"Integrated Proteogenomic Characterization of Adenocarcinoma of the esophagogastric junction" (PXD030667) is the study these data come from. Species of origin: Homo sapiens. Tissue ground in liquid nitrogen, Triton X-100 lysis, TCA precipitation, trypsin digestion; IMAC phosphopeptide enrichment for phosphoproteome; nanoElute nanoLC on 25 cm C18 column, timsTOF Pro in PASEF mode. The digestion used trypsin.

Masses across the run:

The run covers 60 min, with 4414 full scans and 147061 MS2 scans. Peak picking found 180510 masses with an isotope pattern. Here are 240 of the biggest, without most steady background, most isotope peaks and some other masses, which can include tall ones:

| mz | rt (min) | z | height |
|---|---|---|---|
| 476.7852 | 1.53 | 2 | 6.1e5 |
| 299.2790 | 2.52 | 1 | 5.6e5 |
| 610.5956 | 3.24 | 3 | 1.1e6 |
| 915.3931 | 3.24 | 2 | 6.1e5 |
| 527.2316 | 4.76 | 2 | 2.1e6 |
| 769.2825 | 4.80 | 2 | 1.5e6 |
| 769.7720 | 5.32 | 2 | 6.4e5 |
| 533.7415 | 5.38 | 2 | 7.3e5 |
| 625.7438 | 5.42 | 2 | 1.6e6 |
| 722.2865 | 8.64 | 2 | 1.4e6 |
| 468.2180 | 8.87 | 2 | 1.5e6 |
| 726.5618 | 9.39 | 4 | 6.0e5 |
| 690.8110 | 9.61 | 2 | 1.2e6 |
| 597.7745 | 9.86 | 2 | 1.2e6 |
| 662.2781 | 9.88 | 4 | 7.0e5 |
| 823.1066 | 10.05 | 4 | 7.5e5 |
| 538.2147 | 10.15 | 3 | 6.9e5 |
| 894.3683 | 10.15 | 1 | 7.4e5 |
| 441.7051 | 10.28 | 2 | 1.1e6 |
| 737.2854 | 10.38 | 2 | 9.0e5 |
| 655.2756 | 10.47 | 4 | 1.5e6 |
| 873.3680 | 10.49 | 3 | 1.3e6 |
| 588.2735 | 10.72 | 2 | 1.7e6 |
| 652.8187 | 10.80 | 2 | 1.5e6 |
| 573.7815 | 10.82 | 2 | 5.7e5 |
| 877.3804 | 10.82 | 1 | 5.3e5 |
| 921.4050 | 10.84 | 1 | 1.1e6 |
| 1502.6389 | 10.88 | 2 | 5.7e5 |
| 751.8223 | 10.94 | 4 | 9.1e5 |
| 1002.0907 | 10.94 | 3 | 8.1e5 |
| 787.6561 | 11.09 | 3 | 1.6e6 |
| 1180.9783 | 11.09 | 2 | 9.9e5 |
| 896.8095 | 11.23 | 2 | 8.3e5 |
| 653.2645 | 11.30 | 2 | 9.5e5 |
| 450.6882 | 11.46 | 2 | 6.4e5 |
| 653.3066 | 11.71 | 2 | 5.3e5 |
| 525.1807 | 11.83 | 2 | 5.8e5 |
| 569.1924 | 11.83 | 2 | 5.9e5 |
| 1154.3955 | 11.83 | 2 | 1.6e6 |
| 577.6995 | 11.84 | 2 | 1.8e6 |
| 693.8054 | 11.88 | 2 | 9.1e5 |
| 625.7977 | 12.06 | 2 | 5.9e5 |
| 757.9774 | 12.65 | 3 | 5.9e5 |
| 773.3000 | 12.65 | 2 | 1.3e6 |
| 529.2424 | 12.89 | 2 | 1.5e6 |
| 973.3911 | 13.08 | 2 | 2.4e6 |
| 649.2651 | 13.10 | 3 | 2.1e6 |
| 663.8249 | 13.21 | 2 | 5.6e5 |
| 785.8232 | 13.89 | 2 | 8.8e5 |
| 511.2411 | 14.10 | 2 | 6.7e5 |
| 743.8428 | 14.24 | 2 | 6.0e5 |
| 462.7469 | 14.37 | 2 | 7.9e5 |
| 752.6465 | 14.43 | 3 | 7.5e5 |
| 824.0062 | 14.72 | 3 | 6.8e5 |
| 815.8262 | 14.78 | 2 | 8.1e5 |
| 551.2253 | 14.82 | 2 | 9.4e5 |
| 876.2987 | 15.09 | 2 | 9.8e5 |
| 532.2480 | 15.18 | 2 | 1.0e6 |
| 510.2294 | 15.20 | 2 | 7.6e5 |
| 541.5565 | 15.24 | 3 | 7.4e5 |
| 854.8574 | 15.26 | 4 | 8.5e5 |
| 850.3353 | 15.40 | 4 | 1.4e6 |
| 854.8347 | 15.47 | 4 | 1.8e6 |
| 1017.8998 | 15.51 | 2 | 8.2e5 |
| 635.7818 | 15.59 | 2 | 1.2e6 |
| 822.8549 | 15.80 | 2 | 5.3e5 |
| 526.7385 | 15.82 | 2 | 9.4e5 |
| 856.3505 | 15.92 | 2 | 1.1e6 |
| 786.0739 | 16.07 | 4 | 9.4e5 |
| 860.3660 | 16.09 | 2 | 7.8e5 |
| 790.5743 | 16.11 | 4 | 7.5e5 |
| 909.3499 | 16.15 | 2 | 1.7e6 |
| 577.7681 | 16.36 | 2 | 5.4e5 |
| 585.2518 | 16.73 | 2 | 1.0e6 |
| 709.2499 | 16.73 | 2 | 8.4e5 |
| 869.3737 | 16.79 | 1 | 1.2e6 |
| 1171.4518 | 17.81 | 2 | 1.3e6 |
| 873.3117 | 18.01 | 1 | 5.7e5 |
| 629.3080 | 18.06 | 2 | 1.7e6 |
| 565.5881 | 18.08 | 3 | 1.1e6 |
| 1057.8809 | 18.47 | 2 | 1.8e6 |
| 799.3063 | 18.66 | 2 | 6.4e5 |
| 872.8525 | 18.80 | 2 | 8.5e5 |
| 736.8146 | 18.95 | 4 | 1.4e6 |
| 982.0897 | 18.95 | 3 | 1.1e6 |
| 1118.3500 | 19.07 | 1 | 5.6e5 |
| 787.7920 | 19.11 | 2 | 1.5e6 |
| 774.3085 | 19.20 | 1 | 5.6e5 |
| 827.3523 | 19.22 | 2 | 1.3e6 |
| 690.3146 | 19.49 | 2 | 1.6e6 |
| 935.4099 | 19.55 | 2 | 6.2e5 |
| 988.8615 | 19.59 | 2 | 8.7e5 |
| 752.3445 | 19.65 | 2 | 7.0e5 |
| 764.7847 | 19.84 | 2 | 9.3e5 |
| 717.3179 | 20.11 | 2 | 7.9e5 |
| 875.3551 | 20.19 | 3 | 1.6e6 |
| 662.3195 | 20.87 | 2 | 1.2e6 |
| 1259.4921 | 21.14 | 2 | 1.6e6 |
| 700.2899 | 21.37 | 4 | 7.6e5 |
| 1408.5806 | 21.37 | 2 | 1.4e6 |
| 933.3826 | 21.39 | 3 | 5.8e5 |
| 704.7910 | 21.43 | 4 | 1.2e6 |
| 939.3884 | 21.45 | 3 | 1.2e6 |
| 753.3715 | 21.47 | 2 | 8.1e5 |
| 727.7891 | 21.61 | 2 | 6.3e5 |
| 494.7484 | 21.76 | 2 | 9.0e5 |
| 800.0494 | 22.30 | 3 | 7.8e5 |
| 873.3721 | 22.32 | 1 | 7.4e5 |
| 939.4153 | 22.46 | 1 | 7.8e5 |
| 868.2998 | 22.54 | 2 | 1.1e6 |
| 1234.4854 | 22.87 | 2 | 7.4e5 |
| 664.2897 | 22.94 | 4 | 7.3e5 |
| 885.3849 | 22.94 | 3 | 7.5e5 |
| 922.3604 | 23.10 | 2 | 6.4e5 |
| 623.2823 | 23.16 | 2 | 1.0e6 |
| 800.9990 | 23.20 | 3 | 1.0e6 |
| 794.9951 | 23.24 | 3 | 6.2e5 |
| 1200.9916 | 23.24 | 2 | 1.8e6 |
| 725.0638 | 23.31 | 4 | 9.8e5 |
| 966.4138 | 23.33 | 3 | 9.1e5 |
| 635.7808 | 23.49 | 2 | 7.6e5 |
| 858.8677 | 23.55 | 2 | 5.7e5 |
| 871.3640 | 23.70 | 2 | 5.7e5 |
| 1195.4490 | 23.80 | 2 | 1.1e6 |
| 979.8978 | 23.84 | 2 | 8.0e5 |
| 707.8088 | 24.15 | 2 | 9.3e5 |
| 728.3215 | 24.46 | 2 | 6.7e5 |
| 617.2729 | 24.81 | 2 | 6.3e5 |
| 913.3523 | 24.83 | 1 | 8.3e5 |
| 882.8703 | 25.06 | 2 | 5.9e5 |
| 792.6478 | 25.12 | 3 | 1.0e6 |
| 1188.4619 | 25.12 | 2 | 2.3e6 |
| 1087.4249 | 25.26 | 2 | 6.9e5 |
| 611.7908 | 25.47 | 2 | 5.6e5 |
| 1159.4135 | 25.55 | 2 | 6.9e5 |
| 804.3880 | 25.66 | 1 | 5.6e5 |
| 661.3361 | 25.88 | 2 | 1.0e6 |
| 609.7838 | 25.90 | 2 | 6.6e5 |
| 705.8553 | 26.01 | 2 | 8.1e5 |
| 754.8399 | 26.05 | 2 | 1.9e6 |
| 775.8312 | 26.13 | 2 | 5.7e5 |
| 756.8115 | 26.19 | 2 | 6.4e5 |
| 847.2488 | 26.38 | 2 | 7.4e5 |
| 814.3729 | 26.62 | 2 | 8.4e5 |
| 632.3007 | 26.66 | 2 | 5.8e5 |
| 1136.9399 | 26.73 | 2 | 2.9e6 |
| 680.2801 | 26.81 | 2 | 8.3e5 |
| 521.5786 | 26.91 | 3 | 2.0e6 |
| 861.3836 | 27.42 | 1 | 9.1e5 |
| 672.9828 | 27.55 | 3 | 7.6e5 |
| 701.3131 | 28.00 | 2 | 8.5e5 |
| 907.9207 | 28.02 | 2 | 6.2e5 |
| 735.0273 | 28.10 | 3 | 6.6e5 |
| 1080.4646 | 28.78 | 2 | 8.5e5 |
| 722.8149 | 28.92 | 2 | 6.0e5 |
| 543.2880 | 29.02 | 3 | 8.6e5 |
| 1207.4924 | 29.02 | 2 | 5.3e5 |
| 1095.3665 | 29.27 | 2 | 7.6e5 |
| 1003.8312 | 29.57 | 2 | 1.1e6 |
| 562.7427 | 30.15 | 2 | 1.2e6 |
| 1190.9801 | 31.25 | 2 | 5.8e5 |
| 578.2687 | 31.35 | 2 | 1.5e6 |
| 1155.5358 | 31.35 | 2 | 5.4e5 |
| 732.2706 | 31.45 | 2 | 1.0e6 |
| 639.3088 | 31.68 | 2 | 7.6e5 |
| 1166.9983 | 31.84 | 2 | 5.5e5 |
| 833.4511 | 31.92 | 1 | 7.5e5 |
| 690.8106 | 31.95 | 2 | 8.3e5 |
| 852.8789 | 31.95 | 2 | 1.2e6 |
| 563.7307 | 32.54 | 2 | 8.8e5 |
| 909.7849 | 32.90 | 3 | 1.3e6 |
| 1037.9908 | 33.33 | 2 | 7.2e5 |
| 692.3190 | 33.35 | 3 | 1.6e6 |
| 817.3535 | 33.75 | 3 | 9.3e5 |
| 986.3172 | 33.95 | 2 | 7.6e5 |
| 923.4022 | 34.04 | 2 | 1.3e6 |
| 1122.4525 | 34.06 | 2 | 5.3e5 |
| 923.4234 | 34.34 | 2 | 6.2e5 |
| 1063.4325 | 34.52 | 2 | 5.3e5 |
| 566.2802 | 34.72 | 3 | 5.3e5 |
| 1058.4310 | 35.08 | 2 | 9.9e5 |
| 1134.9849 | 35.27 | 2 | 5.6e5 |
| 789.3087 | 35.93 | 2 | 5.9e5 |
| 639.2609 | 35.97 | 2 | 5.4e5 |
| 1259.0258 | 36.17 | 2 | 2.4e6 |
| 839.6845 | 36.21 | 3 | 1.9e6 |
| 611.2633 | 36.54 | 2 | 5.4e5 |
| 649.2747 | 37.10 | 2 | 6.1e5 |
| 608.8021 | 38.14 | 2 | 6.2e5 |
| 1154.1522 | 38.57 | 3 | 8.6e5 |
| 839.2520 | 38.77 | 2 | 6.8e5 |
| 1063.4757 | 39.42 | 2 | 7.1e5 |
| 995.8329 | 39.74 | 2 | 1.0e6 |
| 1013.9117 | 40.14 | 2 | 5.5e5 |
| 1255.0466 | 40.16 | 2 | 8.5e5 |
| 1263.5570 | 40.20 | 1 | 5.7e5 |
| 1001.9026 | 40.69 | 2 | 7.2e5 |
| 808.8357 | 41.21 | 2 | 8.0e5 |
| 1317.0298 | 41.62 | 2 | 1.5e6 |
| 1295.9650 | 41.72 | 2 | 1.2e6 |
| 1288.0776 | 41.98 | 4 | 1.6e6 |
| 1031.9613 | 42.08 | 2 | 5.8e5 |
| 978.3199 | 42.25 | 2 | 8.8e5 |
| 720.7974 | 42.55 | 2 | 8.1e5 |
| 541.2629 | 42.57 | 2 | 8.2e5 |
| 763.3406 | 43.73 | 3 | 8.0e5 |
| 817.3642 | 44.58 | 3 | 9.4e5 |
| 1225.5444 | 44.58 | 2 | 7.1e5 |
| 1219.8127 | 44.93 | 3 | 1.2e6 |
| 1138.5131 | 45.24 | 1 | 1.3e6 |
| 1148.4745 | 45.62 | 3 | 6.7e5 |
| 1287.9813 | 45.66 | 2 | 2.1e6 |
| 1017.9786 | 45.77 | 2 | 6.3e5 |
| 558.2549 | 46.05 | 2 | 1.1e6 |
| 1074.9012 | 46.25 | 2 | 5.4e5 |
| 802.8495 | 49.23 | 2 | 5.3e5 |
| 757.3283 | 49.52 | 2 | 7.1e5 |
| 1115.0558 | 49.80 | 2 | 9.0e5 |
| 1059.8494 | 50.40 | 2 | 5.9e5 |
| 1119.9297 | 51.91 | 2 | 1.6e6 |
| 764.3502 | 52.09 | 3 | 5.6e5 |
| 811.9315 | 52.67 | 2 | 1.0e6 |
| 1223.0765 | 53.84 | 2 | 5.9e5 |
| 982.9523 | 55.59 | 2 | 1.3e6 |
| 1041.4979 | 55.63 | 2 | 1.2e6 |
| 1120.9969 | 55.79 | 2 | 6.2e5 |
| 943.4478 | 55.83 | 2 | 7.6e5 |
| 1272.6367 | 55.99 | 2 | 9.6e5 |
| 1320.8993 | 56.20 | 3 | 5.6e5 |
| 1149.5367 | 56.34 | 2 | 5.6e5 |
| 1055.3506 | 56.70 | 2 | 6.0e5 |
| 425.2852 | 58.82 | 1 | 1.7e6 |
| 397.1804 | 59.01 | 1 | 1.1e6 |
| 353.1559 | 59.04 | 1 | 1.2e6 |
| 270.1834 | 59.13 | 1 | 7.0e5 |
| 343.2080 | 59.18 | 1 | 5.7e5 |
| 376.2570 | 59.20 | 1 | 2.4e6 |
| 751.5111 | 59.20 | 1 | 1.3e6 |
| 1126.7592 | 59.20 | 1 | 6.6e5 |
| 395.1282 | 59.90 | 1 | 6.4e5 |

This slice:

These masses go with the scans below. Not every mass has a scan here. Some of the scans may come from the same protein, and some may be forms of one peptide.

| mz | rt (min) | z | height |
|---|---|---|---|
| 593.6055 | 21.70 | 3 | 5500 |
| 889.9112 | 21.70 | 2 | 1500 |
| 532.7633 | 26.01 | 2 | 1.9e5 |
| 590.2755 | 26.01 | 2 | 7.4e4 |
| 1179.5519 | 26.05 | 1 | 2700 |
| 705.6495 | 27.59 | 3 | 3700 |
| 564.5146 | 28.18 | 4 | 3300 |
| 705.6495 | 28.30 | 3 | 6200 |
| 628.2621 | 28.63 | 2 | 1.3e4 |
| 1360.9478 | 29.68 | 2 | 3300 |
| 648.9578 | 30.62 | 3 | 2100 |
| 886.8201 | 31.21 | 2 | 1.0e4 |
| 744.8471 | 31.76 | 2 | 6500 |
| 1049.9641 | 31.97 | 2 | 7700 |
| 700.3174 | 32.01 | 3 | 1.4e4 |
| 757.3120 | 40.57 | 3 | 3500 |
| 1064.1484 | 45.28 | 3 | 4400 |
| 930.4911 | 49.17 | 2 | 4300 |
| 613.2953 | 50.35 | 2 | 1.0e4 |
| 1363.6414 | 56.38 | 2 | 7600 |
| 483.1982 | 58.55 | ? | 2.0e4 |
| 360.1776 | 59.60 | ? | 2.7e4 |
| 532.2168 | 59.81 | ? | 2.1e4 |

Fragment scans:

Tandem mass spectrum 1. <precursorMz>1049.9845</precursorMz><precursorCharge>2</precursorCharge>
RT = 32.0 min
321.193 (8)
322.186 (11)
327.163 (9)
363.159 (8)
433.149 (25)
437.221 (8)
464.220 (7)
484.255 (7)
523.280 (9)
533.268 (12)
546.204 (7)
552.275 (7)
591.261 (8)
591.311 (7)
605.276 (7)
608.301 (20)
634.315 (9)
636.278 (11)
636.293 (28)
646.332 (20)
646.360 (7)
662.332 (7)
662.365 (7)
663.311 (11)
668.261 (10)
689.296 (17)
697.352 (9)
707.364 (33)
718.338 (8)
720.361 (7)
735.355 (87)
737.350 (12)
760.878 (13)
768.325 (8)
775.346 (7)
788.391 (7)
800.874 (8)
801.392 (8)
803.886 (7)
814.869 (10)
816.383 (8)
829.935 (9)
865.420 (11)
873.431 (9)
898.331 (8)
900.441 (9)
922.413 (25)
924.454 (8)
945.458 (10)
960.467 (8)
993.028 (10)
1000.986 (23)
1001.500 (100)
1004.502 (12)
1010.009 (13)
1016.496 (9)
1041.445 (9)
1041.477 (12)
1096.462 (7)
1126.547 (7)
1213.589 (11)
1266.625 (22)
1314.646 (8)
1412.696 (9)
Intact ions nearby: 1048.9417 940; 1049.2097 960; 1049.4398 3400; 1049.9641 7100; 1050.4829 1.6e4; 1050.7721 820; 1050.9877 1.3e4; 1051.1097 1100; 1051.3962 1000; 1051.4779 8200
Proposed peptides:
1) GPGMGVHVPATPQGS[Phospho]PMKDR, strong
From: Tubulin-specific chaperone cofactor E-like protein (TBCEL, Q5QJ74)
Fragment assignments:
- 646.332: y5
- 800.874: y14^2+
- 636.293: b7
- 735.355: b8
- 1004.502: b11
- 900.441: y8-H3PO4
- 1266.625: y12-H3PO4
- 829.935: y16-H3PO4^2+
- 608.301: a7
- 707.364: a8
- 1000.986: precursor-H3PO4^2+
- 1041.477: precursor-NH3^2+
- 552.275: int(PATPQG)

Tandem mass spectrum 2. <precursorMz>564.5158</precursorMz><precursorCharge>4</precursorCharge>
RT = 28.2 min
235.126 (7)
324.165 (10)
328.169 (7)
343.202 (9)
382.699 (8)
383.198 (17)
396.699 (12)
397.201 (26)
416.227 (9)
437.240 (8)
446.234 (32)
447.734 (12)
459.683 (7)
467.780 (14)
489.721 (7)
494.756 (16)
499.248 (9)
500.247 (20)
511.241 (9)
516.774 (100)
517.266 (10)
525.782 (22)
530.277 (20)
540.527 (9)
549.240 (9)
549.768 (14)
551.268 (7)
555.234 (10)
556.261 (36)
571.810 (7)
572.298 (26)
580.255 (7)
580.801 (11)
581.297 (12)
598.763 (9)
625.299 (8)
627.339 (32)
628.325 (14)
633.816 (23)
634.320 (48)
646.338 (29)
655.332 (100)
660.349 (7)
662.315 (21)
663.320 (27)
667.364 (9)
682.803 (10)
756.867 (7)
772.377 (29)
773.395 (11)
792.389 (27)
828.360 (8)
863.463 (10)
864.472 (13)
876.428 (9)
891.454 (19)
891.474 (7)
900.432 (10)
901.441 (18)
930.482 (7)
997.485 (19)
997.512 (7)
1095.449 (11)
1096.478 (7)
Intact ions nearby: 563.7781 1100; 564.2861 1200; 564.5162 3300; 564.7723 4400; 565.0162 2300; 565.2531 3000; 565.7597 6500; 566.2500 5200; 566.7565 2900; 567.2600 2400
Against scan 1, the neutral mass is about 156.08 Da heavier. Shared peaks include that scan's y5. Moved by the same mass: scan 1's b7 to 792.389 (b8 here), b8 to 891.454 (b9 here).
Proposed peptides:
1) RGPGMGVHVPATPQGS[Phospho]PMKDR, very strong
From: Tubulin-specific chaperone cofactor E-like protein (TBCEL, Q5QJ74)
Fragment assignments:
- 646.338: y5
- 1095.449: y9
- 598.763: y10^2+
- 682.803: y12^2+
- 511.241: y19^4+
- 499.248: b5
- 556.261: b6
- 655.332: b7
- 328.169: b7^2+
- 792.389: b8
- 396.699: b8^2+
- 891.454: b9
- 446.234: b9^2+
- 494.756: b10^2+
- 530.277: b11^2+
- 580.801: b12^2+
- 628.325: y5-H2O
- 772.377: y7-H3PO4
- 900.432: y8-H3PO4
- 997.485: y9-H3PO4
- 549.768: y10-H3PO4^2+
- 633.816: y12-H3PO4^2+
- 572.298: b12-NH3^2+
- 627.339: a7
- 863.463: a9
- 581.297: b12^2+ 13C

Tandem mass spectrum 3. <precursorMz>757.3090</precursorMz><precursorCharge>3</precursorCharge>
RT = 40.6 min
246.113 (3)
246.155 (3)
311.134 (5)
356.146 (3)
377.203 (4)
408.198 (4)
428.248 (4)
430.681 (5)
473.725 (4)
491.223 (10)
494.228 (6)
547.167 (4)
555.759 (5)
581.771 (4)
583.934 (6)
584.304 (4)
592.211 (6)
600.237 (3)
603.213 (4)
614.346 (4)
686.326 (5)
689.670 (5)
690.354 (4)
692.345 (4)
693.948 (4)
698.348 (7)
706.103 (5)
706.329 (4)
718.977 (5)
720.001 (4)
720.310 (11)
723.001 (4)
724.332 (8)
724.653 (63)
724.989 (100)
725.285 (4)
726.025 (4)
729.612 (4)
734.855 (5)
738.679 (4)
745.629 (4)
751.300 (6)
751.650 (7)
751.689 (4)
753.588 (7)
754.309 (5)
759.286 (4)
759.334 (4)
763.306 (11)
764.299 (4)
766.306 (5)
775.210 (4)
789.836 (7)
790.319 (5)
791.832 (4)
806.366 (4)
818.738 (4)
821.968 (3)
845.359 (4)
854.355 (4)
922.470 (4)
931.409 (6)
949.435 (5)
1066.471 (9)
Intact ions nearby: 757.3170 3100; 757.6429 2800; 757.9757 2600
Proposed peptides:
1) YFDHEAPFGPEEMKYSS[Phospho]R, very weak
2) YFDHEAPFGPEEMKYS[Phospho]SR, very weak
Positional isomers that this scan does not fully resolve.
From: Tubulin-specific chaperone cofactor E-like protein (TBCEL, Q5QJ74), if the peptide is right
Fragment assignments for the first candidate:
- 592.211: y4
- 720.310: y5
- 754.309: y12^2+
- 789.836: y13^2+
- 854.355: y14^2+
- 311.134: b2
- 763.306: b6
- 430.681: b7^2+
- 494.228: y4-H3PO4
- 845.359: y14-H2O^2+
- 931.409: y16-H3PO4^2+
- 724.653: precursor-H3PO4^3+
- 751.300: precursor-H2O^3+
- 751.650: precursor-NH3^3+
- 356.146: int(PEE)
- 724.989: precursor-H3PO4^3+ 13C

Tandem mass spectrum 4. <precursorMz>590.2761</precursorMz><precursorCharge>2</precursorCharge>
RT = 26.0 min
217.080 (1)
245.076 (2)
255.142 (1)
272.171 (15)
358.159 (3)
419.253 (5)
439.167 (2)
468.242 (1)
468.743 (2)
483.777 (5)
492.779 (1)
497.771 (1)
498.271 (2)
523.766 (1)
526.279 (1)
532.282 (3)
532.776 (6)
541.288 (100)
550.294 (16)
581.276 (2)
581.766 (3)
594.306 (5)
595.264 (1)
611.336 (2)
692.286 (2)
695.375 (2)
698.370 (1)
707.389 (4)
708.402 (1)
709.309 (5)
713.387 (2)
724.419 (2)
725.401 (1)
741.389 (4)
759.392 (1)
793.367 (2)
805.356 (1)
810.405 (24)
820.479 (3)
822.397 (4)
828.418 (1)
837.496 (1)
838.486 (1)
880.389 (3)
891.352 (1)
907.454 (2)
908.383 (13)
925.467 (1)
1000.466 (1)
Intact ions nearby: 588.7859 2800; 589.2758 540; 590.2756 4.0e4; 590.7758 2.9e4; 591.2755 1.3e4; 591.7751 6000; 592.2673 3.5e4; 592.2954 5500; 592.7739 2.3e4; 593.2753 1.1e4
Proposed peptides:
1) DEILNRS[Phospho]PR, very strong
From: Calnexin (CANX, P27824)
Fragment assignments:
- 272.171: y2
- 439.167: y3
- 595.264: y4
- 709.309: y5
- 822.397: y6
- 468.242: y7^2+
- 245.076: b2
- 358.159: b3
- 741.389: b6
- 908.383: b7
- 255.142: y2-NH3
- 611.336: y5-H3PO4
- 692.286: y5-NH3
- 724.419: y6-H3PO4
- 837.496: y7-H3PO4
- 419.253: y7-H3PO4^2+
- 483.777: y8-H3PO4^2+
- 810.405: b7-H3PO4
- 891.352: b7-NH3
- 907.454: b8-H3PO4
- 217.080: a2
- 713.387: a6
- 880.389: a7
- 541.288: precursor-H3PO4^2+
- 581.276: precursor-H2O^2+
- 581.766: precursor-NH3^2+

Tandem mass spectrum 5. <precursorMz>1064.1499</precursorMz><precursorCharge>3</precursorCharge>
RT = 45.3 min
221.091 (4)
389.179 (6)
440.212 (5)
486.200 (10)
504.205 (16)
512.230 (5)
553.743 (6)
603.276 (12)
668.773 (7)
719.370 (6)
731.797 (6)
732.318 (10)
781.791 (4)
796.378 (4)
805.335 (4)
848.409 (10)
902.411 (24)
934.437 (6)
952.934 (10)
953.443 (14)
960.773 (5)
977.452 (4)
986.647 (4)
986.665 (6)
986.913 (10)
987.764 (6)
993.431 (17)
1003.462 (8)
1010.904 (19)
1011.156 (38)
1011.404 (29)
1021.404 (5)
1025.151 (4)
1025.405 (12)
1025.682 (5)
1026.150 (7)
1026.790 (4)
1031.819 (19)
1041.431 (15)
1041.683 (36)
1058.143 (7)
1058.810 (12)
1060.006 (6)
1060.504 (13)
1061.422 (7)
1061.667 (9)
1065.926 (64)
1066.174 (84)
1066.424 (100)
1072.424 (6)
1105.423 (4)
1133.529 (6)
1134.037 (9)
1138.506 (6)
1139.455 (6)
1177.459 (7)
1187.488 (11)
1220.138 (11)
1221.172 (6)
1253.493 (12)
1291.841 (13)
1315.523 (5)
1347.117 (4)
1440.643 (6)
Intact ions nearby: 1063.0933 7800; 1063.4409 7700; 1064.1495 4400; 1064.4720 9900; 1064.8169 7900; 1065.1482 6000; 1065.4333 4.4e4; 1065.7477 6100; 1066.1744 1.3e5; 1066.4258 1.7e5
Proposed peptides:
1) LVTS[Phospho]NSDQFLTTPDGDEKDITQDNSELK, weak
2) LVTSNS[Phospho]DQFLTTPDGDEKDITQDNSELK, very weak
3) LVT[Phospho]SNSDQFLTTPDGDEKDITQDNSELK, very weak
Positional isomers that this scan does not fully resolve.
From: Transmembrane anterior posterior transformation protein 1 homolog (TAPT1, Q6NXT6)
Fragment assignments for the first candidate:
- 934.437: y8
- 796.378: y14^2+
- 902.411: y16^2+
- 952.934: y17^2+
- 1003.462: y18^2+
- 1060.006: y19^2+
- 1133.529: y20^2+
- 993.431: y26^3+
- 1072.424: b9
- 1347.117: y24-NH3^2+
- 1440.643: y26-H3PO4^2+
- 1058.143: precursor-H2O^3+
- 953.443: y17^2+ 13C
- 1060.504: y19^2+ 13C
- 1134.037: y20^2+ 13C

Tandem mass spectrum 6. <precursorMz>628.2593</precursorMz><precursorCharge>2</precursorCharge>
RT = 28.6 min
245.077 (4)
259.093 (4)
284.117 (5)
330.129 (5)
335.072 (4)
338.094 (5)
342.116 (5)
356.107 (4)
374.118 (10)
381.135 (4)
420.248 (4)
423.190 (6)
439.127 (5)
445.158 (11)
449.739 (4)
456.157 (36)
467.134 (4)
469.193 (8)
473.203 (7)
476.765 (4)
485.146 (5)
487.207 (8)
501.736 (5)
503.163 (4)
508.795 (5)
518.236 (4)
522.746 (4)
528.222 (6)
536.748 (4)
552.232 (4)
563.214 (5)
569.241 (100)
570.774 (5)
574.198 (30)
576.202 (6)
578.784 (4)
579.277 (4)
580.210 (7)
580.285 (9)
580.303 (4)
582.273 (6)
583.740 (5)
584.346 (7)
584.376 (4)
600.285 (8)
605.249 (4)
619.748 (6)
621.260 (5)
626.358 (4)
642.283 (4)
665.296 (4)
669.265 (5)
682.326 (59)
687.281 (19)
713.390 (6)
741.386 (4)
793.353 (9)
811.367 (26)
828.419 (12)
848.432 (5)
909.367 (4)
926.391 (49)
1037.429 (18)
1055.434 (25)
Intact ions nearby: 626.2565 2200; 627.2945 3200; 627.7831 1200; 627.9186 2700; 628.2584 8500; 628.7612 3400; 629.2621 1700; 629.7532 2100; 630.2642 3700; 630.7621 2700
Proposed peptides:
1) AEEDEILNRS[Phospho], very strong
From: Calnexin (CANX, P27824)
Fragment assignments:
- 342.116: y2
- 456.157: y3
- 569.241: y4
- 682.326: y5
- 811.367: y6
- 926.391: y7
- 1055.434: y8
- 528.222: y8^2+
- 330.129: b3
- 445.158: b4
- 574.198: b5
- 687.281: b6
- 439.127: y3-NH3
- 584.346: y5-H3PO4
- 665.296: y5-NH3
- 713.390: y6-H3PO4
- 793.353: y6-H2O
- 828.419: y7-H3PO4
- 909.367: y7-NH3
- 1037.429: y8-H2O
- 583.740: y9-H2O^2+
- 669.265: b6-H2O
- 579.277: precursor-H3PO4^2+
- 619.748: precursor-NH3^2+
- 245.077: int(ED)
- 259.093: int(EE)
- 356.107: int(EED-H2O)
- 374.118: int(EED)
- 503.163: int(EEDE)

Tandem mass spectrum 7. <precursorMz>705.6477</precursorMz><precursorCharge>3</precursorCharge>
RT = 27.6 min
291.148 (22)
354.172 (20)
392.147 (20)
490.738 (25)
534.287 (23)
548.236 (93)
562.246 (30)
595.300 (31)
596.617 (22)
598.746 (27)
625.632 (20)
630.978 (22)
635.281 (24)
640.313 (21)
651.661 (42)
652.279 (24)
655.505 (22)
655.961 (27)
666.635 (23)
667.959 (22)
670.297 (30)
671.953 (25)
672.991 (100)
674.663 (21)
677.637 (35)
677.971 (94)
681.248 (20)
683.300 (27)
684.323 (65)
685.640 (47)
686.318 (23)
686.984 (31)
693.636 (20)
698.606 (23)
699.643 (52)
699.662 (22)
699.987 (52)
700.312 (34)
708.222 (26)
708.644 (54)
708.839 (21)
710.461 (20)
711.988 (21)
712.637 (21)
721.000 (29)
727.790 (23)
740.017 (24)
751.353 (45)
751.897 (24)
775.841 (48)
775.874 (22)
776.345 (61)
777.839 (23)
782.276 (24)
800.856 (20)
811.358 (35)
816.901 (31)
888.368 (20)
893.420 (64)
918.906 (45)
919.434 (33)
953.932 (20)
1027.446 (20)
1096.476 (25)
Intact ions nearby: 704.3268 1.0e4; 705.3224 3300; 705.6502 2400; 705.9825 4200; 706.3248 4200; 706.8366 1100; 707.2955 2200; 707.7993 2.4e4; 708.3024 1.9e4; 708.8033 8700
Proposed peptides:
1) GPGM[Oxidation]GVHVPATPQGS[Phospho]PMKDR, strong
From: Tubulin-specific chaperone cofactor E-like protein (TBCEL, Q5QJ74)
Fragment assignments:
- 548.236: y9^2+
- 598.746: y10^2+
- 800.856: y14^2+
- 635.281: y17^3+
- 652.279: b7
- 751.353: b8
- 919.434: b10
- 686.318: b15-H3PO4^2+
- 672.991: precursor-H3PO4^3+
- 699.643: precursor-H2O^3+
- 699.987: precursor-NH3^3+

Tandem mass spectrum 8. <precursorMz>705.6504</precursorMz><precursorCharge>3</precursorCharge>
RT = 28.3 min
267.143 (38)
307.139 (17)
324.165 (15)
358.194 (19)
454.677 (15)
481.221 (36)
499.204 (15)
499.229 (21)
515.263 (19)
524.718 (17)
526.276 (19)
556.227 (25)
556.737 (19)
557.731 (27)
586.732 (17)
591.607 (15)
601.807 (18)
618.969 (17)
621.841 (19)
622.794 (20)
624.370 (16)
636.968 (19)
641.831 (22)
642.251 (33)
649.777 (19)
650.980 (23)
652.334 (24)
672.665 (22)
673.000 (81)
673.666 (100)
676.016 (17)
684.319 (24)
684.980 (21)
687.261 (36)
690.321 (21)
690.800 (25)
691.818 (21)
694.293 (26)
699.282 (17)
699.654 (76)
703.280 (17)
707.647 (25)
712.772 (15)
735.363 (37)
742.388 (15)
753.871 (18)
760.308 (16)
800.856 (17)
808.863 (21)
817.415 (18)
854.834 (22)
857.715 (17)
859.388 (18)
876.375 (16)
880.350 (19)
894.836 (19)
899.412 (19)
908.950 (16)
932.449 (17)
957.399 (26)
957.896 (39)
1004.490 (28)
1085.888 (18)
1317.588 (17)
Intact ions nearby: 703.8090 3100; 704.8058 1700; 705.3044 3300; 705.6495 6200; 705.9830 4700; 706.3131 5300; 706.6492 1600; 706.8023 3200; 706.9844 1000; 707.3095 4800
Relative to scan 1, this peptide measures about 15.97 Da heavier. The peaks in common include that scan's b8 and b11. Moved by the same mass, divided by the ion's charge: scan 1's y14^2+ to 808.863.
Proposed peptides:
1) GPGMGVHVPATPQGS[Phospho]PM[Oxidation]KDR, weak
From: Tubulin-specific chaperone cofactor E-like protein (TBCEL, Q5QJ74), if the peptide is right
Fragment assignments:
- 556.227: y9^2+
- 690.800: y12^2+
- 808.863: y14^2+
- 499.229: b6
- 735.363: b8
- 1004.490: b11
- 481.221: b6-H2O
- 673.000: precursor-H3PO4^3+
- 684.319: precursor-CH4SO^3+
- 699.654: precursor-H2O^3+

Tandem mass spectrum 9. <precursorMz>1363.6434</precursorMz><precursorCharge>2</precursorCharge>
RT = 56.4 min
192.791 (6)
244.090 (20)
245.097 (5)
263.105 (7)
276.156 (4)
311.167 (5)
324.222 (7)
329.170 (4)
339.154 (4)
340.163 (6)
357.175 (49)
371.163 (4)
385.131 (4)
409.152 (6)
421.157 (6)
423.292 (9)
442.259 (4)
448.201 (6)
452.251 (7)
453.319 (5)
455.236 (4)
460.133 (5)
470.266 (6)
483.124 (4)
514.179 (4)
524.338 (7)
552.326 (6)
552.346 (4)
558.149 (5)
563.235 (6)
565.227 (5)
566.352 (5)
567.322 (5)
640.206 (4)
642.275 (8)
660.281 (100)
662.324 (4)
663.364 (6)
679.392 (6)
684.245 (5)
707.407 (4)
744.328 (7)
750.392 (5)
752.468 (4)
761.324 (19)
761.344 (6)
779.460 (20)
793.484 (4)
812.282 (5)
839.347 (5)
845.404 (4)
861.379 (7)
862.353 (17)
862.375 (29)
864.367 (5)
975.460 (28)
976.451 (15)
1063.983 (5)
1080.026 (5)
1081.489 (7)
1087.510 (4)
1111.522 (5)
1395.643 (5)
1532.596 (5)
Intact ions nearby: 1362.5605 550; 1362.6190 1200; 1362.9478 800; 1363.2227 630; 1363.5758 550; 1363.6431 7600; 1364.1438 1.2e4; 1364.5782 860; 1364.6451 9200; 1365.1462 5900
Proposed peptides:
1) ENIIPLLVTSNS[Phospho]DQFLTTPDGDEK, moderate
2) ENIIPLLVTS[Phospho]NSDQFLTTPDGDEK, very weak
3) ENIIPLLVT[Phospho]SNSDQFLTTPDGDEK, very weak
Positional isomers that this scan does not fully resolve.
From: Transmembrane anterior posterior transformation protein 1 homolog (TAPT1, Q6NXT6)
Fragment assignments for the first candidate:
- 276.156: y2
- 448.201: y4
- 563.235: y5
- 660.281: y6
- 761.324: y7
- 862.375: y8
- 975.460: y9
- 1532.596: y13
- 244.090: b2
- 357.175: b3
- 470.266: b4
- 567.322: b5
- 793.484: b7
- 642.275: y6-H2O
- 1080.026: y20-H3PO4^2+
- 452.251: b4-H2O
- 663.364: b6-NH3
- 385.131: int(PDGD)
- 423.292: int(PLLV)
- 514.179: int(PDGDE)
- 524.338: int(PLLVT)

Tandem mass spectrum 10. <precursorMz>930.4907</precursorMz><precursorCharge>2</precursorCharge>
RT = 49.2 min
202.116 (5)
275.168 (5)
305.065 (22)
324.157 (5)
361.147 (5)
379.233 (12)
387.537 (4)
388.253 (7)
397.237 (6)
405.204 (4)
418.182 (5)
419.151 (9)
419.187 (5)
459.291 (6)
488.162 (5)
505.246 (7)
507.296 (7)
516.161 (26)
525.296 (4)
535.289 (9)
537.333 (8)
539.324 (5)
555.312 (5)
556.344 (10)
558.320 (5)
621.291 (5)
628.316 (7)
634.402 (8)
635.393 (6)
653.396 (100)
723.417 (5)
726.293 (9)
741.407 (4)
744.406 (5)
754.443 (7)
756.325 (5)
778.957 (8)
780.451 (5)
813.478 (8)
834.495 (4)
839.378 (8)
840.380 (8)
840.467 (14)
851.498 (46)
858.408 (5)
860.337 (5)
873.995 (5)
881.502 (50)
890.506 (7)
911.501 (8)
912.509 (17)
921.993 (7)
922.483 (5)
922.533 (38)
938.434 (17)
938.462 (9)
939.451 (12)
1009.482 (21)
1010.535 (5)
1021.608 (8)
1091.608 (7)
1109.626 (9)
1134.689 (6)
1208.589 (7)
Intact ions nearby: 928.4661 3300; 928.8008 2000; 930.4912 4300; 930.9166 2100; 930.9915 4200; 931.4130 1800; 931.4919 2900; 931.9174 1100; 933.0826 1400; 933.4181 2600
Proposed peptides:
1) HS[Phospho]PNPLLVAPTPPALQK, very strong
From: Histone-lysine N-methyltransferase, H3 lysine-79 specific (DOT1L, Q8TEK3)
Fragment assignments:
- 275.168: y2
- 388.253: y3
- 459.291: y4
- 556.344: y5
- 653.396: y6
- 754.443: y7
- 851.498: y8
- 922.533: y9
- 1021.608: y10
- 1134.689: y11
- 305.065: b2
- 516.161: b4
- 726.293: b6
- 839.378: b7
- 1009.482: b9
- 505.246: b9^2+
- 539.324: y5-NH3
- 418.182: b4-H3PO4
- 628.316: b6-H3PO4
- 741.407: b7-H3PO4
- 840.467: b8-H3PO4
- 911.501: b9-H3PO4
- 555.312: b11-H3PO4^2+
- 488.162: a4
- 881.502: precursor-H3PO4^2+
- 379.233: int(PPAL)
- 840.380: b7 13C

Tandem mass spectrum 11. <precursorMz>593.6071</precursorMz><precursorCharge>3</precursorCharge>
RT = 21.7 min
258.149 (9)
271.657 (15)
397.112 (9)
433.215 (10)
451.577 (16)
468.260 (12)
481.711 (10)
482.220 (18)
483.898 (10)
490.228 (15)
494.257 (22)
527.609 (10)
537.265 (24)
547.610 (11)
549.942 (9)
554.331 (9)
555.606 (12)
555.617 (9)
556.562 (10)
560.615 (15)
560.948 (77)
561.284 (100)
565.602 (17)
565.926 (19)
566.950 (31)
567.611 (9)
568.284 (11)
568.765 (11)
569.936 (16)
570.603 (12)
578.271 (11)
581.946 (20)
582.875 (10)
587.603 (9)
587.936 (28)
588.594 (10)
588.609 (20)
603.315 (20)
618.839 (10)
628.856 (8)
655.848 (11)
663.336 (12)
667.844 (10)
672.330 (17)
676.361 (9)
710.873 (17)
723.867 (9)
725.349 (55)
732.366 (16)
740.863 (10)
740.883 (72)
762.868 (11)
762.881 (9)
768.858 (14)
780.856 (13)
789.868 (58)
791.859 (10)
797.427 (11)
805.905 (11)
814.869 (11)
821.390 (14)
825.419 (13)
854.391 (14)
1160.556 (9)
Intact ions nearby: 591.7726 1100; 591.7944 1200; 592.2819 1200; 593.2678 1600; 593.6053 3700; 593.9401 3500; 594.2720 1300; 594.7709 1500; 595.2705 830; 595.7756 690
Proposed peptides:
1) AEEDEILNRS[Phospho]PRNR, very strong
From: Calnexin (CANX, P27824)
Fragment assignments:
- 271.657: y4^2+
- 433.215: y6^2+
- 490.228: y7^2+
- 603.315: y9^2+
- 667.844: y10^2+
- 725.349: y11^2+
- 483.898: y11^3+
- 789.868: y12^2+
- 854.391: y13^2+
- 481.711: y7-NH3^2+
- 554.331: y9-H3PO4^2+
- 618.839: y10-H3PO4^2+
- 676.361: y11-H3PO4^2+
- 740.883: y12-H3PO4^2+
- 780.856: y12-H2O^2+
- 560.948: precursor-H3PO4^3+
- 587.603: precursor-H2O^3+
- 587.936: precursor-NH3^3+
- 561.284: precursor-H3PO4^3+ 13C

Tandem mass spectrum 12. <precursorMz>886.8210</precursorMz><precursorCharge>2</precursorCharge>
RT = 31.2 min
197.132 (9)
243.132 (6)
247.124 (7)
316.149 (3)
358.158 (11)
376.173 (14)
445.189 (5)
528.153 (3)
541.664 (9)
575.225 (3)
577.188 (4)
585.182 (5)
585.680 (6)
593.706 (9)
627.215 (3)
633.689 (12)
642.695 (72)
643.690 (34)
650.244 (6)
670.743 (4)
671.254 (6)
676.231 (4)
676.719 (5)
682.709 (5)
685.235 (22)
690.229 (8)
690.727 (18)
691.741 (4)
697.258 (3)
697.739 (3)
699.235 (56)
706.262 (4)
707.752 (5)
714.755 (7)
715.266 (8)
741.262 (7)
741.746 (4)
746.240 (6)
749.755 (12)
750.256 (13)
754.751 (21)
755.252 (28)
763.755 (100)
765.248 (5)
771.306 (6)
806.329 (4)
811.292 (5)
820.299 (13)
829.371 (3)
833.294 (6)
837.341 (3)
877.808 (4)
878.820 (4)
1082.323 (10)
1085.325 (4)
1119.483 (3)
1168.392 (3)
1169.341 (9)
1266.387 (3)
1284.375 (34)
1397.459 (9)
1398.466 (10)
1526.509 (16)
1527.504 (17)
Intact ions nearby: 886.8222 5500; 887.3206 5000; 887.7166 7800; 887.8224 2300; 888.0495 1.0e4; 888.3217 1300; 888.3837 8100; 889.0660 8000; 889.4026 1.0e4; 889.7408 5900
Proposed peptides:
1) NSATC[Carbamidomethyl]HS[Phospho]EDSDLEID, strong
From: Phosducin-like protein (PDCL, Q13371)
Fragment assignments:
- 247.124: y2
- 376.173: y3
- 806.329: y7
- 671.254: b6
- 1082.323: b9
- 541.664: b9^2+
- 1169.341: b10
- 585.182: b10^2+
- 1284.375: b11
- 642.695: b11^2+
- 1397.459: b12
- 699.235: b12^2+
- 1526.509: b13
- 763.755: b13^2+
- 820.299: b14^2+
- 358.158: y3-H2O
- 741.746: y12-H2O^2+
- 1266.387: b11-H2O
- 593.706: b11-H3PO4^2+
- 633.689: b11-H2O^2+
- 650.244: b12-H3PO4^2+
- 690.229: b12-H2O^2+
- 690.727: b12-NH3^2+
- 754.751: b13-H2O^2+
- 755.252: b13-NH3^2+
- 771.306: b14-H3PO4^2+
- 811.292: b14-H2O^2+
- 877.808: precursor-H2O^2+
- 243.132: int(LE)
- 316.149: int(SDL)
- 445.189: int(SDLE)
- 585.680: b10^2+ 13C
- 1398.466: b12 13C
- 1527.504: b13 13C

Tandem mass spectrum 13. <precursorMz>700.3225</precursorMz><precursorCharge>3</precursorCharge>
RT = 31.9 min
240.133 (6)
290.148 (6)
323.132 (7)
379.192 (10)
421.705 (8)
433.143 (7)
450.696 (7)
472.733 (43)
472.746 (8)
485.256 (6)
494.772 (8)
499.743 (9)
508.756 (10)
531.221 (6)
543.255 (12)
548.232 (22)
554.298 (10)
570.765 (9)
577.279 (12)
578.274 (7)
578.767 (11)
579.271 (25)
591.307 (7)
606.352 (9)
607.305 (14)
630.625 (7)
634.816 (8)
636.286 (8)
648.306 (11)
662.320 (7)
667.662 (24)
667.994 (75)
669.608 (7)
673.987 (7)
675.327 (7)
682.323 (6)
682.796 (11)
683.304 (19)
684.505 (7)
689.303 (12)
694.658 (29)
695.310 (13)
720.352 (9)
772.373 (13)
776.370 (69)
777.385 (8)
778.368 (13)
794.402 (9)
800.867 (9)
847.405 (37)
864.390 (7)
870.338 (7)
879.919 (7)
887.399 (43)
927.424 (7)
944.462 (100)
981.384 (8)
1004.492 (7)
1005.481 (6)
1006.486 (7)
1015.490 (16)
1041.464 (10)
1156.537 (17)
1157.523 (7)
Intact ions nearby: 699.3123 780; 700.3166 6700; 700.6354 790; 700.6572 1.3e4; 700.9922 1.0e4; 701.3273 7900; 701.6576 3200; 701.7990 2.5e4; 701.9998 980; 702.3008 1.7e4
The same neutral mass as scan 1, in a different charge state and at about the same time. Recurring here: that scan's b7, b11 and y14^2+.
Proposed peptides:
1) GPGMGVHVPATPQGS[Phospho]PMKDR, strong
From: Tubulin-specific chaperone cofactor E-like protein (TBCEL, Q5QJ74)
Fragment assignments:
- 290.148: y2
- 870.338: y7
- 548.232: y9^2+
- 682.796: y12^2+
- 800.867: y14^2+
- 636.286: b7
- 1004.492: b11
- 772.373: y7-H3PO4
- 981.384: y8-NH3
- 634.816: b14-H2O^2+
- 667.662: precursor-H3PO4^3+
- 694.658: precursor-NH3^3+
- 683.304: y12^2+ 13C

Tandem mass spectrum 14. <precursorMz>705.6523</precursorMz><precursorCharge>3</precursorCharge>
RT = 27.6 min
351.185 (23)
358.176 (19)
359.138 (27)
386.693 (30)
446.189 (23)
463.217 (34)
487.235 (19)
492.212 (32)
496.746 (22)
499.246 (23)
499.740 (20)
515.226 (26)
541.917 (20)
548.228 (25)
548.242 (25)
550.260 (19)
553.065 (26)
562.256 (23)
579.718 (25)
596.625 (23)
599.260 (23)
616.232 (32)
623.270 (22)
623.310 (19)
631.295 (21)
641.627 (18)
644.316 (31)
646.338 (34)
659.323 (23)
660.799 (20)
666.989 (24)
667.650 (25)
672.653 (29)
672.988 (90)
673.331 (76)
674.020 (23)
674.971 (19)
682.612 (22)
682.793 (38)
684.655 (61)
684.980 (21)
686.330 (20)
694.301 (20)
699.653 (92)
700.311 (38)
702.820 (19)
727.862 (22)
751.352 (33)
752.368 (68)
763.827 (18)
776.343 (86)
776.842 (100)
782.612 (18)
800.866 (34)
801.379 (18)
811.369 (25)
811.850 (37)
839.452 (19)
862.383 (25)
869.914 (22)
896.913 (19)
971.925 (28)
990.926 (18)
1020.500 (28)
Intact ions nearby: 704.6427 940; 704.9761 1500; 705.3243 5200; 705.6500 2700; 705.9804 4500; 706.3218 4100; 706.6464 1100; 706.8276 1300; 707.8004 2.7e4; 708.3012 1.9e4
The same precursor as scan 7 and at about the same time. Shared peaks include scan 7's b8, y9^2+ and y14^2+.
Proposed peptides:
1) GPGM[Oxidation]GVHVPATPQGS[Phospho]PMKDR, strong
From: Tubulin-specific chaperone cofactor E-like protein (TBCEL, Q5QJ74)
Fragment assignments:
- 646.338: y5
- 548.242: y9^2+
- 682.793: y12^2+
- 800.866: y14^2+
- 359.138: b4
- 515.226: b6
- 751.352: b8
- 1020.500: b11
- 623.310: b13^2+
- 358.176: y6-H3PO4^2+
- 386.693: y7-H3PO4^2+
- 499.246: y9-H3PO4^2+
- 869.914: y16-H2O^2+
- 971.925: y18-H2O^2+
- 550.260: b12-H2O^2+
- 686.330: b15-H3PO4^2+
- 487.235: a6
- 672.988: precursor-H3PO4^3+
- 699.653: precursor-H2O^3+

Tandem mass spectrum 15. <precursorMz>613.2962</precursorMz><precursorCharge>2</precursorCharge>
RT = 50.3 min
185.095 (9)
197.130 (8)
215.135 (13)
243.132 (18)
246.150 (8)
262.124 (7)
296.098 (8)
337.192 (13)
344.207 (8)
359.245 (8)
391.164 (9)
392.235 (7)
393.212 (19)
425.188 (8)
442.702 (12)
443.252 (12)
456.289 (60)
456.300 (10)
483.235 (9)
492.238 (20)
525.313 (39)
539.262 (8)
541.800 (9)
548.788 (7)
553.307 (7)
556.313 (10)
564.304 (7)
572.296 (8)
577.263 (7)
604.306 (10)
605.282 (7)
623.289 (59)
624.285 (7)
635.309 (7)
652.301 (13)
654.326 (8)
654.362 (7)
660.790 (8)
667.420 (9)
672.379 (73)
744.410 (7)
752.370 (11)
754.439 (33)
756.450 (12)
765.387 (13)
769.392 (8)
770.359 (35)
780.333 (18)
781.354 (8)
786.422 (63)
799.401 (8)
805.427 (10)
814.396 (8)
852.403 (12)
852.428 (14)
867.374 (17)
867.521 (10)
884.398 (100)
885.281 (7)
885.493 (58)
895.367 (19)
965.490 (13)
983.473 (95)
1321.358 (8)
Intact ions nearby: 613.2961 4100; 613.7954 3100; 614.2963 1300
Proposed peptides:
1) EIVNFS[Phospho]PIAR, very strong
From: Mitogen-activated protein kinase 13 (MAPK13, O15264)
Fragment assignments:
- 359.245: y3
- 456.289: y4
- 623.289: y5
- 770.359: y6
- 884.398: y7
- 442.702: y7^2+
- 983.473: y8
- 492.238: y8^2+
- 548.788: y9^2+
- 243.132: b2
- 867.374: b7
- 525.313: y5-H3PO4
- 605.282: y5-H2O
- 672.379: y6-H3PO4
- 786.422: y7-H3PO4
- 885.493: y8-H3PO4
- 443.252: y8-H3PO4^2+
- 483.235: y8-H2O^2+
- 769.392: b7-H3PO4
- 215.135: a2
- 564.304: precursor-H3PO4^2+
- 604.306: precursor-H2O^2+

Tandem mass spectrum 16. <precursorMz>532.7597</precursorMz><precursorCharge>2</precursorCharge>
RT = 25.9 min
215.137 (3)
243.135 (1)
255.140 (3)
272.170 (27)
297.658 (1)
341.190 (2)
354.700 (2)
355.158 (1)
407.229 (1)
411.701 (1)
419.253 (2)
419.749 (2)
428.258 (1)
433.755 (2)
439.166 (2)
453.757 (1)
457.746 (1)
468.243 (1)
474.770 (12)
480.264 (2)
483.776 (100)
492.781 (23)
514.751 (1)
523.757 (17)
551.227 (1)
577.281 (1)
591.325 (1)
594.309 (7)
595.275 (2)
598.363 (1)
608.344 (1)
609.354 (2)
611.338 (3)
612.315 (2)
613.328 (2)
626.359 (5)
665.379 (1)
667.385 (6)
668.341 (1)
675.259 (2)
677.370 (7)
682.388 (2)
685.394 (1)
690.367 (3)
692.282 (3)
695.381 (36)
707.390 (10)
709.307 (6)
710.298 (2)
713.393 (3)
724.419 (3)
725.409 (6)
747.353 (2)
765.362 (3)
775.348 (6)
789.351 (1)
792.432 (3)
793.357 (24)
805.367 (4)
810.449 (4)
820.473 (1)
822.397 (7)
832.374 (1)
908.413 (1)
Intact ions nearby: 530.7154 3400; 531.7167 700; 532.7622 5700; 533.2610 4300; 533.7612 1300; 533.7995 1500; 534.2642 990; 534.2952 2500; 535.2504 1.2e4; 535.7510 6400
Compared with scan 4, this peptide measures about 115.03 Da lighter. The two peak together, so the shorter may have broken off the longer in the ion source. The peaks in common include scan 4's y2, y3, y4, y5, y6 and y7^2+. Shifted by that mass: scan 4's b6 to 626.359 (b5 here), b7 to 793.357 (b6 here).
Proposed peptides:
1) EILNRS[Phospho]PR, very strong
From: Calnexin (CANX, P27824)
Fragment assignments:
- 272.170: y2
- 439.166: y3
- 595.275: y4
- 709.307: y5
- 355.158: y5^2+
- 822.397: y6
- 411.701: y6^2+
- 468.243: y7^2+
- 243.135: b2
- 626.359: b5
- 793.357: b6
- 255.140: y2-NH3
- 341.190: y3-H3PO4
- 611.338: y5-H3PO4
- 692.282: y5-NH3
- 724.419: y6-H3PO4
- 805.367: y6-NH3
- 419.253: y7-H3PO4^2+
- 608.344: b5-H2O
- 695.381: b6-H3PO4
- 775.348: b6-H2O
- 792.432: b7-H3PO4
- 215.137: a2
- 598.363: a5
- 765.362: a6
- 483.776: precursor-H3PO4^2+
- 523.757: precursor-H2O^2+
- 551.227: int(LNRS[Phospho])

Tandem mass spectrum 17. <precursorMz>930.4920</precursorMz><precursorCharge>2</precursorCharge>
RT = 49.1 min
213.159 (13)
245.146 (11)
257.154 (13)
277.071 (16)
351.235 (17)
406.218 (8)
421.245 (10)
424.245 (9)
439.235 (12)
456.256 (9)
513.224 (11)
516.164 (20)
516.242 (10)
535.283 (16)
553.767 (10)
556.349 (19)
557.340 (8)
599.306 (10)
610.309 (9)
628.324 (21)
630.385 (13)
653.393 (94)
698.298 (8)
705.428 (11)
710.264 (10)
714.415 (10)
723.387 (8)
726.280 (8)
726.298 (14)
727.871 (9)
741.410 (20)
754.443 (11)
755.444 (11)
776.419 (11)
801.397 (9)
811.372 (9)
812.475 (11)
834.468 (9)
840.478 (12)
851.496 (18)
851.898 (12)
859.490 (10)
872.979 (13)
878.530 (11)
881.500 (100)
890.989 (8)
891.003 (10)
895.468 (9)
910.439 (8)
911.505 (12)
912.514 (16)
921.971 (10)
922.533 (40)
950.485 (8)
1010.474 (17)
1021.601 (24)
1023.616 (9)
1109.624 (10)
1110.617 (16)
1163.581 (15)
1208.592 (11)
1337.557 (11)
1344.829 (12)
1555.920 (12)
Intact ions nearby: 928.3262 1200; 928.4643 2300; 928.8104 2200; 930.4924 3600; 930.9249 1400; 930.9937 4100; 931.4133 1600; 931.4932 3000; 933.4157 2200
The same precursor as scan 10 and at about the same time. The peaks in common include scan 10's b4, b6, y5, y6, y7, y8, y9 and y10.
Proposed peptides:
1) HS[Phospho]PNPLLVAPTPPALQK, very strong
From: Histone-lysine N-methyltransferase, H3 lysine-79 specific (DOT1L, Q8TEK3)
Fragment assignments:
- 556.349: y5
- 653.393: y6
- 754.443: y7
- 851.496: y8
- 922.533: y9
- 1021.601: y10
- 1344.829: y13
- 1555.920: y15
- 516.164: b4
- 726.298: b6
- 553.767: b10^2+
- 834.468: y8-NH3
- 628.324: b6-H3PO4
- 741.410: b7-H3PO4
- 840.478: b8-H3PO4
- 911.505: b9-H3PO4
- 456.256: b9-H3PO4^2+
- 1109.624: b11-H3PO4
- 727.871: b14-H2O^2+
- 277.071: a2
- 698.298: a6
- 881.500: precursor-H3PO4^2+
- 921.971: precursor-NH3^2+
- 213.159: int(LV)

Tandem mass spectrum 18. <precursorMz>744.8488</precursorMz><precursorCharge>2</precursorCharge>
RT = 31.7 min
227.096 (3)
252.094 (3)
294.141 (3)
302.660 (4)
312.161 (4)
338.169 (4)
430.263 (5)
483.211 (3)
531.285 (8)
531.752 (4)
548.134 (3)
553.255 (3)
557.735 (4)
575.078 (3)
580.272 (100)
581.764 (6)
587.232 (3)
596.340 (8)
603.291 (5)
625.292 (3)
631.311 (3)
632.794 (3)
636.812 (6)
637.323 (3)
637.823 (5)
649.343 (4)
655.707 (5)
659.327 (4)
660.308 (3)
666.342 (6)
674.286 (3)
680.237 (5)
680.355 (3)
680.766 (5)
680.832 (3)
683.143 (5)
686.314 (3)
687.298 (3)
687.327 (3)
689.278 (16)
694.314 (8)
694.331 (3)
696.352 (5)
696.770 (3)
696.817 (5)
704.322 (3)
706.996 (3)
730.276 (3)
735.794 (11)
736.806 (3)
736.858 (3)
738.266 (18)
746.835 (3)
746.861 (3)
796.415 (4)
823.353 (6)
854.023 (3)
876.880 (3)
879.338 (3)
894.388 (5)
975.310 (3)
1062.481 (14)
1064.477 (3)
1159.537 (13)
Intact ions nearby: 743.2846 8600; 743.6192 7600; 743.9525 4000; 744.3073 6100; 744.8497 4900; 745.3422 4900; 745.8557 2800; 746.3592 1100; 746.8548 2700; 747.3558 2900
Proposed peptides:
1) ESLPPAAEPS[Phospho]PVSK, very strong
From: p21-activated protein kinase-interacting protein 1 (PAK1IP1, Q9NWT1)
Fragment assignments:
- 430.263: y4
- 694.314: y6
- 823.353: y7
- 894.388: y8
- 483.211: y9^2+
- 1062.481: y10
- 531.752: y10^2+
- 1159.537: y11
- 580.272: y11^2+
- 636.812: y12^2+
- 666.342: b7
- 596.340: y6-H3PO4
- 796.415: y8-H3PO4
- 531.285: y11-H3PO4^2+

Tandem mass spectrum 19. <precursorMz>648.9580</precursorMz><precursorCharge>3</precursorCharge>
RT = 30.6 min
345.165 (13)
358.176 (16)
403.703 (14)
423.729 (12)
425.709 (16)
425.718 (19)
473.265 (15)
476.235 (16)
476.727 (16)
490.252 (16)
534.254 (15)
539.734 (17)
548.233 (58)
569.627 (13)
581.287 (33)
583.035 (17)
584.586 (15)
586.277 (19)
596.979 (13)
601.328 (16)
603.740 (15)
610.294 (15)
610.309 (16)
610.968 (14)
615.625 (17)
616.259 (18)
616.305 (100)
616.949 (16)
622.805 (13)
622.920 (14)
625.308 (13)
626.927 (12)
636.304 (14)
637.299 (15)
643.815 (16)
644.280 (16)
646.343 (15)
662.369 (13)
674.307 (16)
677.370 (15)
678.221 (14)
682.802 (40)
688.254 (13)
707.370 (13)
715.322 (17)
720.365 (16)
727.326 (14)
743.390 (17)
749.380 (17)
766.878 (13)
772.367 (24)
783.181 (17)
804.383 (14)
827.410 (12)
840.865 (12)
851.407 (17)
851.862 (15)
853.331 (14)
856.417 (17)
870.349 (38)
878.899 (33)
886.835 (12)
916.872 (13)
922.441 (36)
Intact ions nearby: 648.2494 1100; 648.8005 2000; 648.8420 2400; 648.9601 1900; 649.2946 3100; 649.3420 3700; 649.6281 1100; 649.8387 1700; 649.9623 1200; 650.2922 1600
Proposed peptides:
1) GMGVHVPATPQGS[Phospho]PMKDR, very weak
From: Tubulin-specific chaperone cofactor E-like protein (TBCEL, Q5QJ74), if the peptide is right
Fragment assignments:
- 646.343: y5
- 870.349: y7
- 548.233: y9^2+
- 682.802: y12^2+
- 878.899: y16^2+
- 586.277: y16^3+
- 345.165: b4
- 581.287: b6
- 749.380: b8
- 425.718: b9^2+
- 358.176: y6-H3PO4^2+
- 772.367: y7-H3PO4
- 853.331: y7-NH3
- 616.305: precursor-H3PO4^3+

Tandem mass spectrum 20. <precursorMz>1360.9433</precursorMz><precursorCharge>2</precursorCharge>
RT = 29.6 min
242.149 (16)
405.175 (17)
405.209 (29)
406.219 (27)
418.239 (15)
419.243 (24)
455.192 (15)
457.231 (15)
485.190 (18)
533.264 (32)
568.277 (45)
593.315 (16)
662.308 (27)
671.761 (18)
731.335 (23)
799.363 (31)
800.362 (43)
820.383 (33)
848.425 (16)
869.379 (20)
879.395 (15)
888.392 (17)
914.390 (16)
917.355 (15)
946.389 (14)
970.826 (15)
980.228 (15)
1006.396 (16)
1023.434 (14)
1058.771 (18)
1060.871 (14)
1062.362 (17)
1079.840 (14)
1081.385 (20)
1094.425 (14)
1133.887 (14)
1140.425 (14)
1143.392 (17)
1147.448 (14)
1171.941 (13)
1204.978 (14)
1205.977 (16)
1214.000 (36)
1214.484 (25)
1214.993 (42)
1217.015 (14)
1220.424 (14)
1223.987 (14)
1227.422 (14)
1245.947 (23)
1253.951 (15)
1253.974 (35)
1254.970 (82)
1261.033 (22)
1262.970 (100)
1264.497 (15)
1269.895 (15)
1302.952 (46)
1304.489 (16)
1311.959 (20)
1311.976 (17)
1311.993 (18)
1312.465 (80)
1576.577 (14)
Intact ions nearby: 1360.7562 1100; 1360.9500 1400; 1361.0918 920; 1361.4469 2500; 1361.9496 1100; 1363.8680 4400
Proposed peptides:
1) LQYYYS[Phospho]SS[Phospho]EDEDS[Phospho]DHEDKDR, weak
2) LQYYYS[Phospho]S[Phospho]SEDEDS[Phospho]DHEDKDR, very weak
3) LQYYYSS[Phospho]S[Phospho]EDEDS[Phospho]DHEDKDR, very weak
Positional isomers that this scan does not fully resolve.
From: Phosducin-like protein (PDCL, Q13371)
Fragment assignments for the first candidate:
- 418.239: y3
- 533.264: y4
- 662.308: y5
- 799.363: y6
- 914.390: y7
- 1081.385: y8
- 242.149: b2
- 405.209: b3
- 568.277: b4
- 731.335: b5
- 671.761: y11-H3PO4^2+
- 800.362: b6-H3PO4
- 1311.959: precursor-H3PO4^2+
- 455.192: int(QYY)

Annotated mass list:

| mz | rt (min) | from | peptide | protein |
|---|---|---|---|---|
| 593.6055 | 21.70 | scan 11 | AEEDEILNRS[Phospho]PRNR | CANX |
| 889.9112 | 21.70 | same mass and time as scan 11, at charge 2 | AEEDEILNRS[Phospho]PRNR | CANX |
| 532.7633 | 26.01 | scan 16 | EILNRS[Phospho]PR | CANX |
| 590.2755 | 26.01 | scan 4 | DEILNRS[Phospho]PR | CANX |
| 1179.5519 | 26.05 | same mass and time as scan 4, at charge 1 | DEILNRS[Phospho]PR | CANX |
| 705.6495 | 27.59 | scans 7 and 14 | GPGM[Oxidation]GVHVPATPQGS[Phospho]PMKDR | TBCEL |
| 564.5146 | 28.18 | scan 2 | RGPGMGVHVPATPQGS[Phospho]PMKDR | TBCEL |
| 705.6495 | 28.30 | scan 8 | GPGMGVHVPATPQGS[Phospho]PM[Oxidation]KDR (uncertain) | TBCEL, if the peptide is right |
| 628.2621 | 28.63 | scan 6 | AEEDEILNRS[Phospho] | CANX |
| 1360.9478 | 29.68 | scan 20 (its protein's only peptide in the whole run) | LQYYYS[Phospho]SS[Phospho]EDEDS[Phospho]DHEDKDR (site uncertain) | PDCL (rests on one peptide) |
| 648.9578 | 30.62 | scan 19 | GMGVHVPATPQGS[Phospho]PMKDR (only a guess) | TBCEL, if the peptide is right |
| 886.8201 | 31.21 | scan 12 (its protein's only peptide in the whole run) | NSATC[Carbamidomethyl]HS[Phospho]EDSDLEID | PDCL (rests on one peptide) |
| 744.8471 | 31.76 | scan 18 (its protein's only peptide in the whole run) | ESLPPAAEPS[Phospho]PVSK | PAK1IP1 (rests on one peptide) |
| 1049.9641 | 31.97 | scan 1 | GPGMGVHVPATPQGS[Phospho]PMKDR | TBCEL |
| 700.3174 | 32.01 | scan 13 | GPGMGVHVPATPQGS[Phospho]PMKDR | TBCEL |
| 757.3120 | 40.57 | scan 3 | YFDHEAPFGPEEMKYSS[Phospho]R (only a guess) | TBCEL, if the peptide is right |
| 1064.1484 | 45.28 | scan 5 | LVTS[Phospho]NSDQFLTTPDGDEKDITQDNSELK (site uncertain) | TAPT1 |
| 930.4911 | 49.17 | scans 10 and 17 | HS[Phospho]PNPLLVAPTPPALQK | DOT1L |
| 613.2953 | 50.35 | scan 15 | EIVNFS[Phospho]PIAR | MAPK13 |
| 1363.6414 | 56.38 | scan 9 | ENIIPLLVTSNS[Phospho]DQFLTTPDGDEK (site uncertain) | TAPT1 |
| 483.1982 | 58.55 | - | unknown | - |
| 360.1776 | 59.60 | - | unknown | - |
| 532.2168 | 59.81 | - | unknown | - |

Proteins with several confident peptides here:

- Scans 1, 2, 7, 13 and 14: 2 peptides of Tubulin-specific chaperone cofactor E-like protein (TBCEL, Q5QJ74). These scans cover residues 26-46 of its 424 residues. Scans 3, 8 and 19 may belong here too.
- Scans 4, 6, 11 and 16: 4 peptides of Calnexin (CANX, P27824). These scans cover residues 574-587 of its 592 residues.
- Scans 5 and 9: 2 peptides of Transmembrane anterior posterior transformation protein 1 homolog (TAPT1, Q6NXT6). These scans cover residues 512-545 of its 567 residues.
- Scans 12 and 20: 2 peptides of Phosducin-like protein (PDCL, Q13371). These scans cover residues 13-32 and 287-301 of its 301 residues.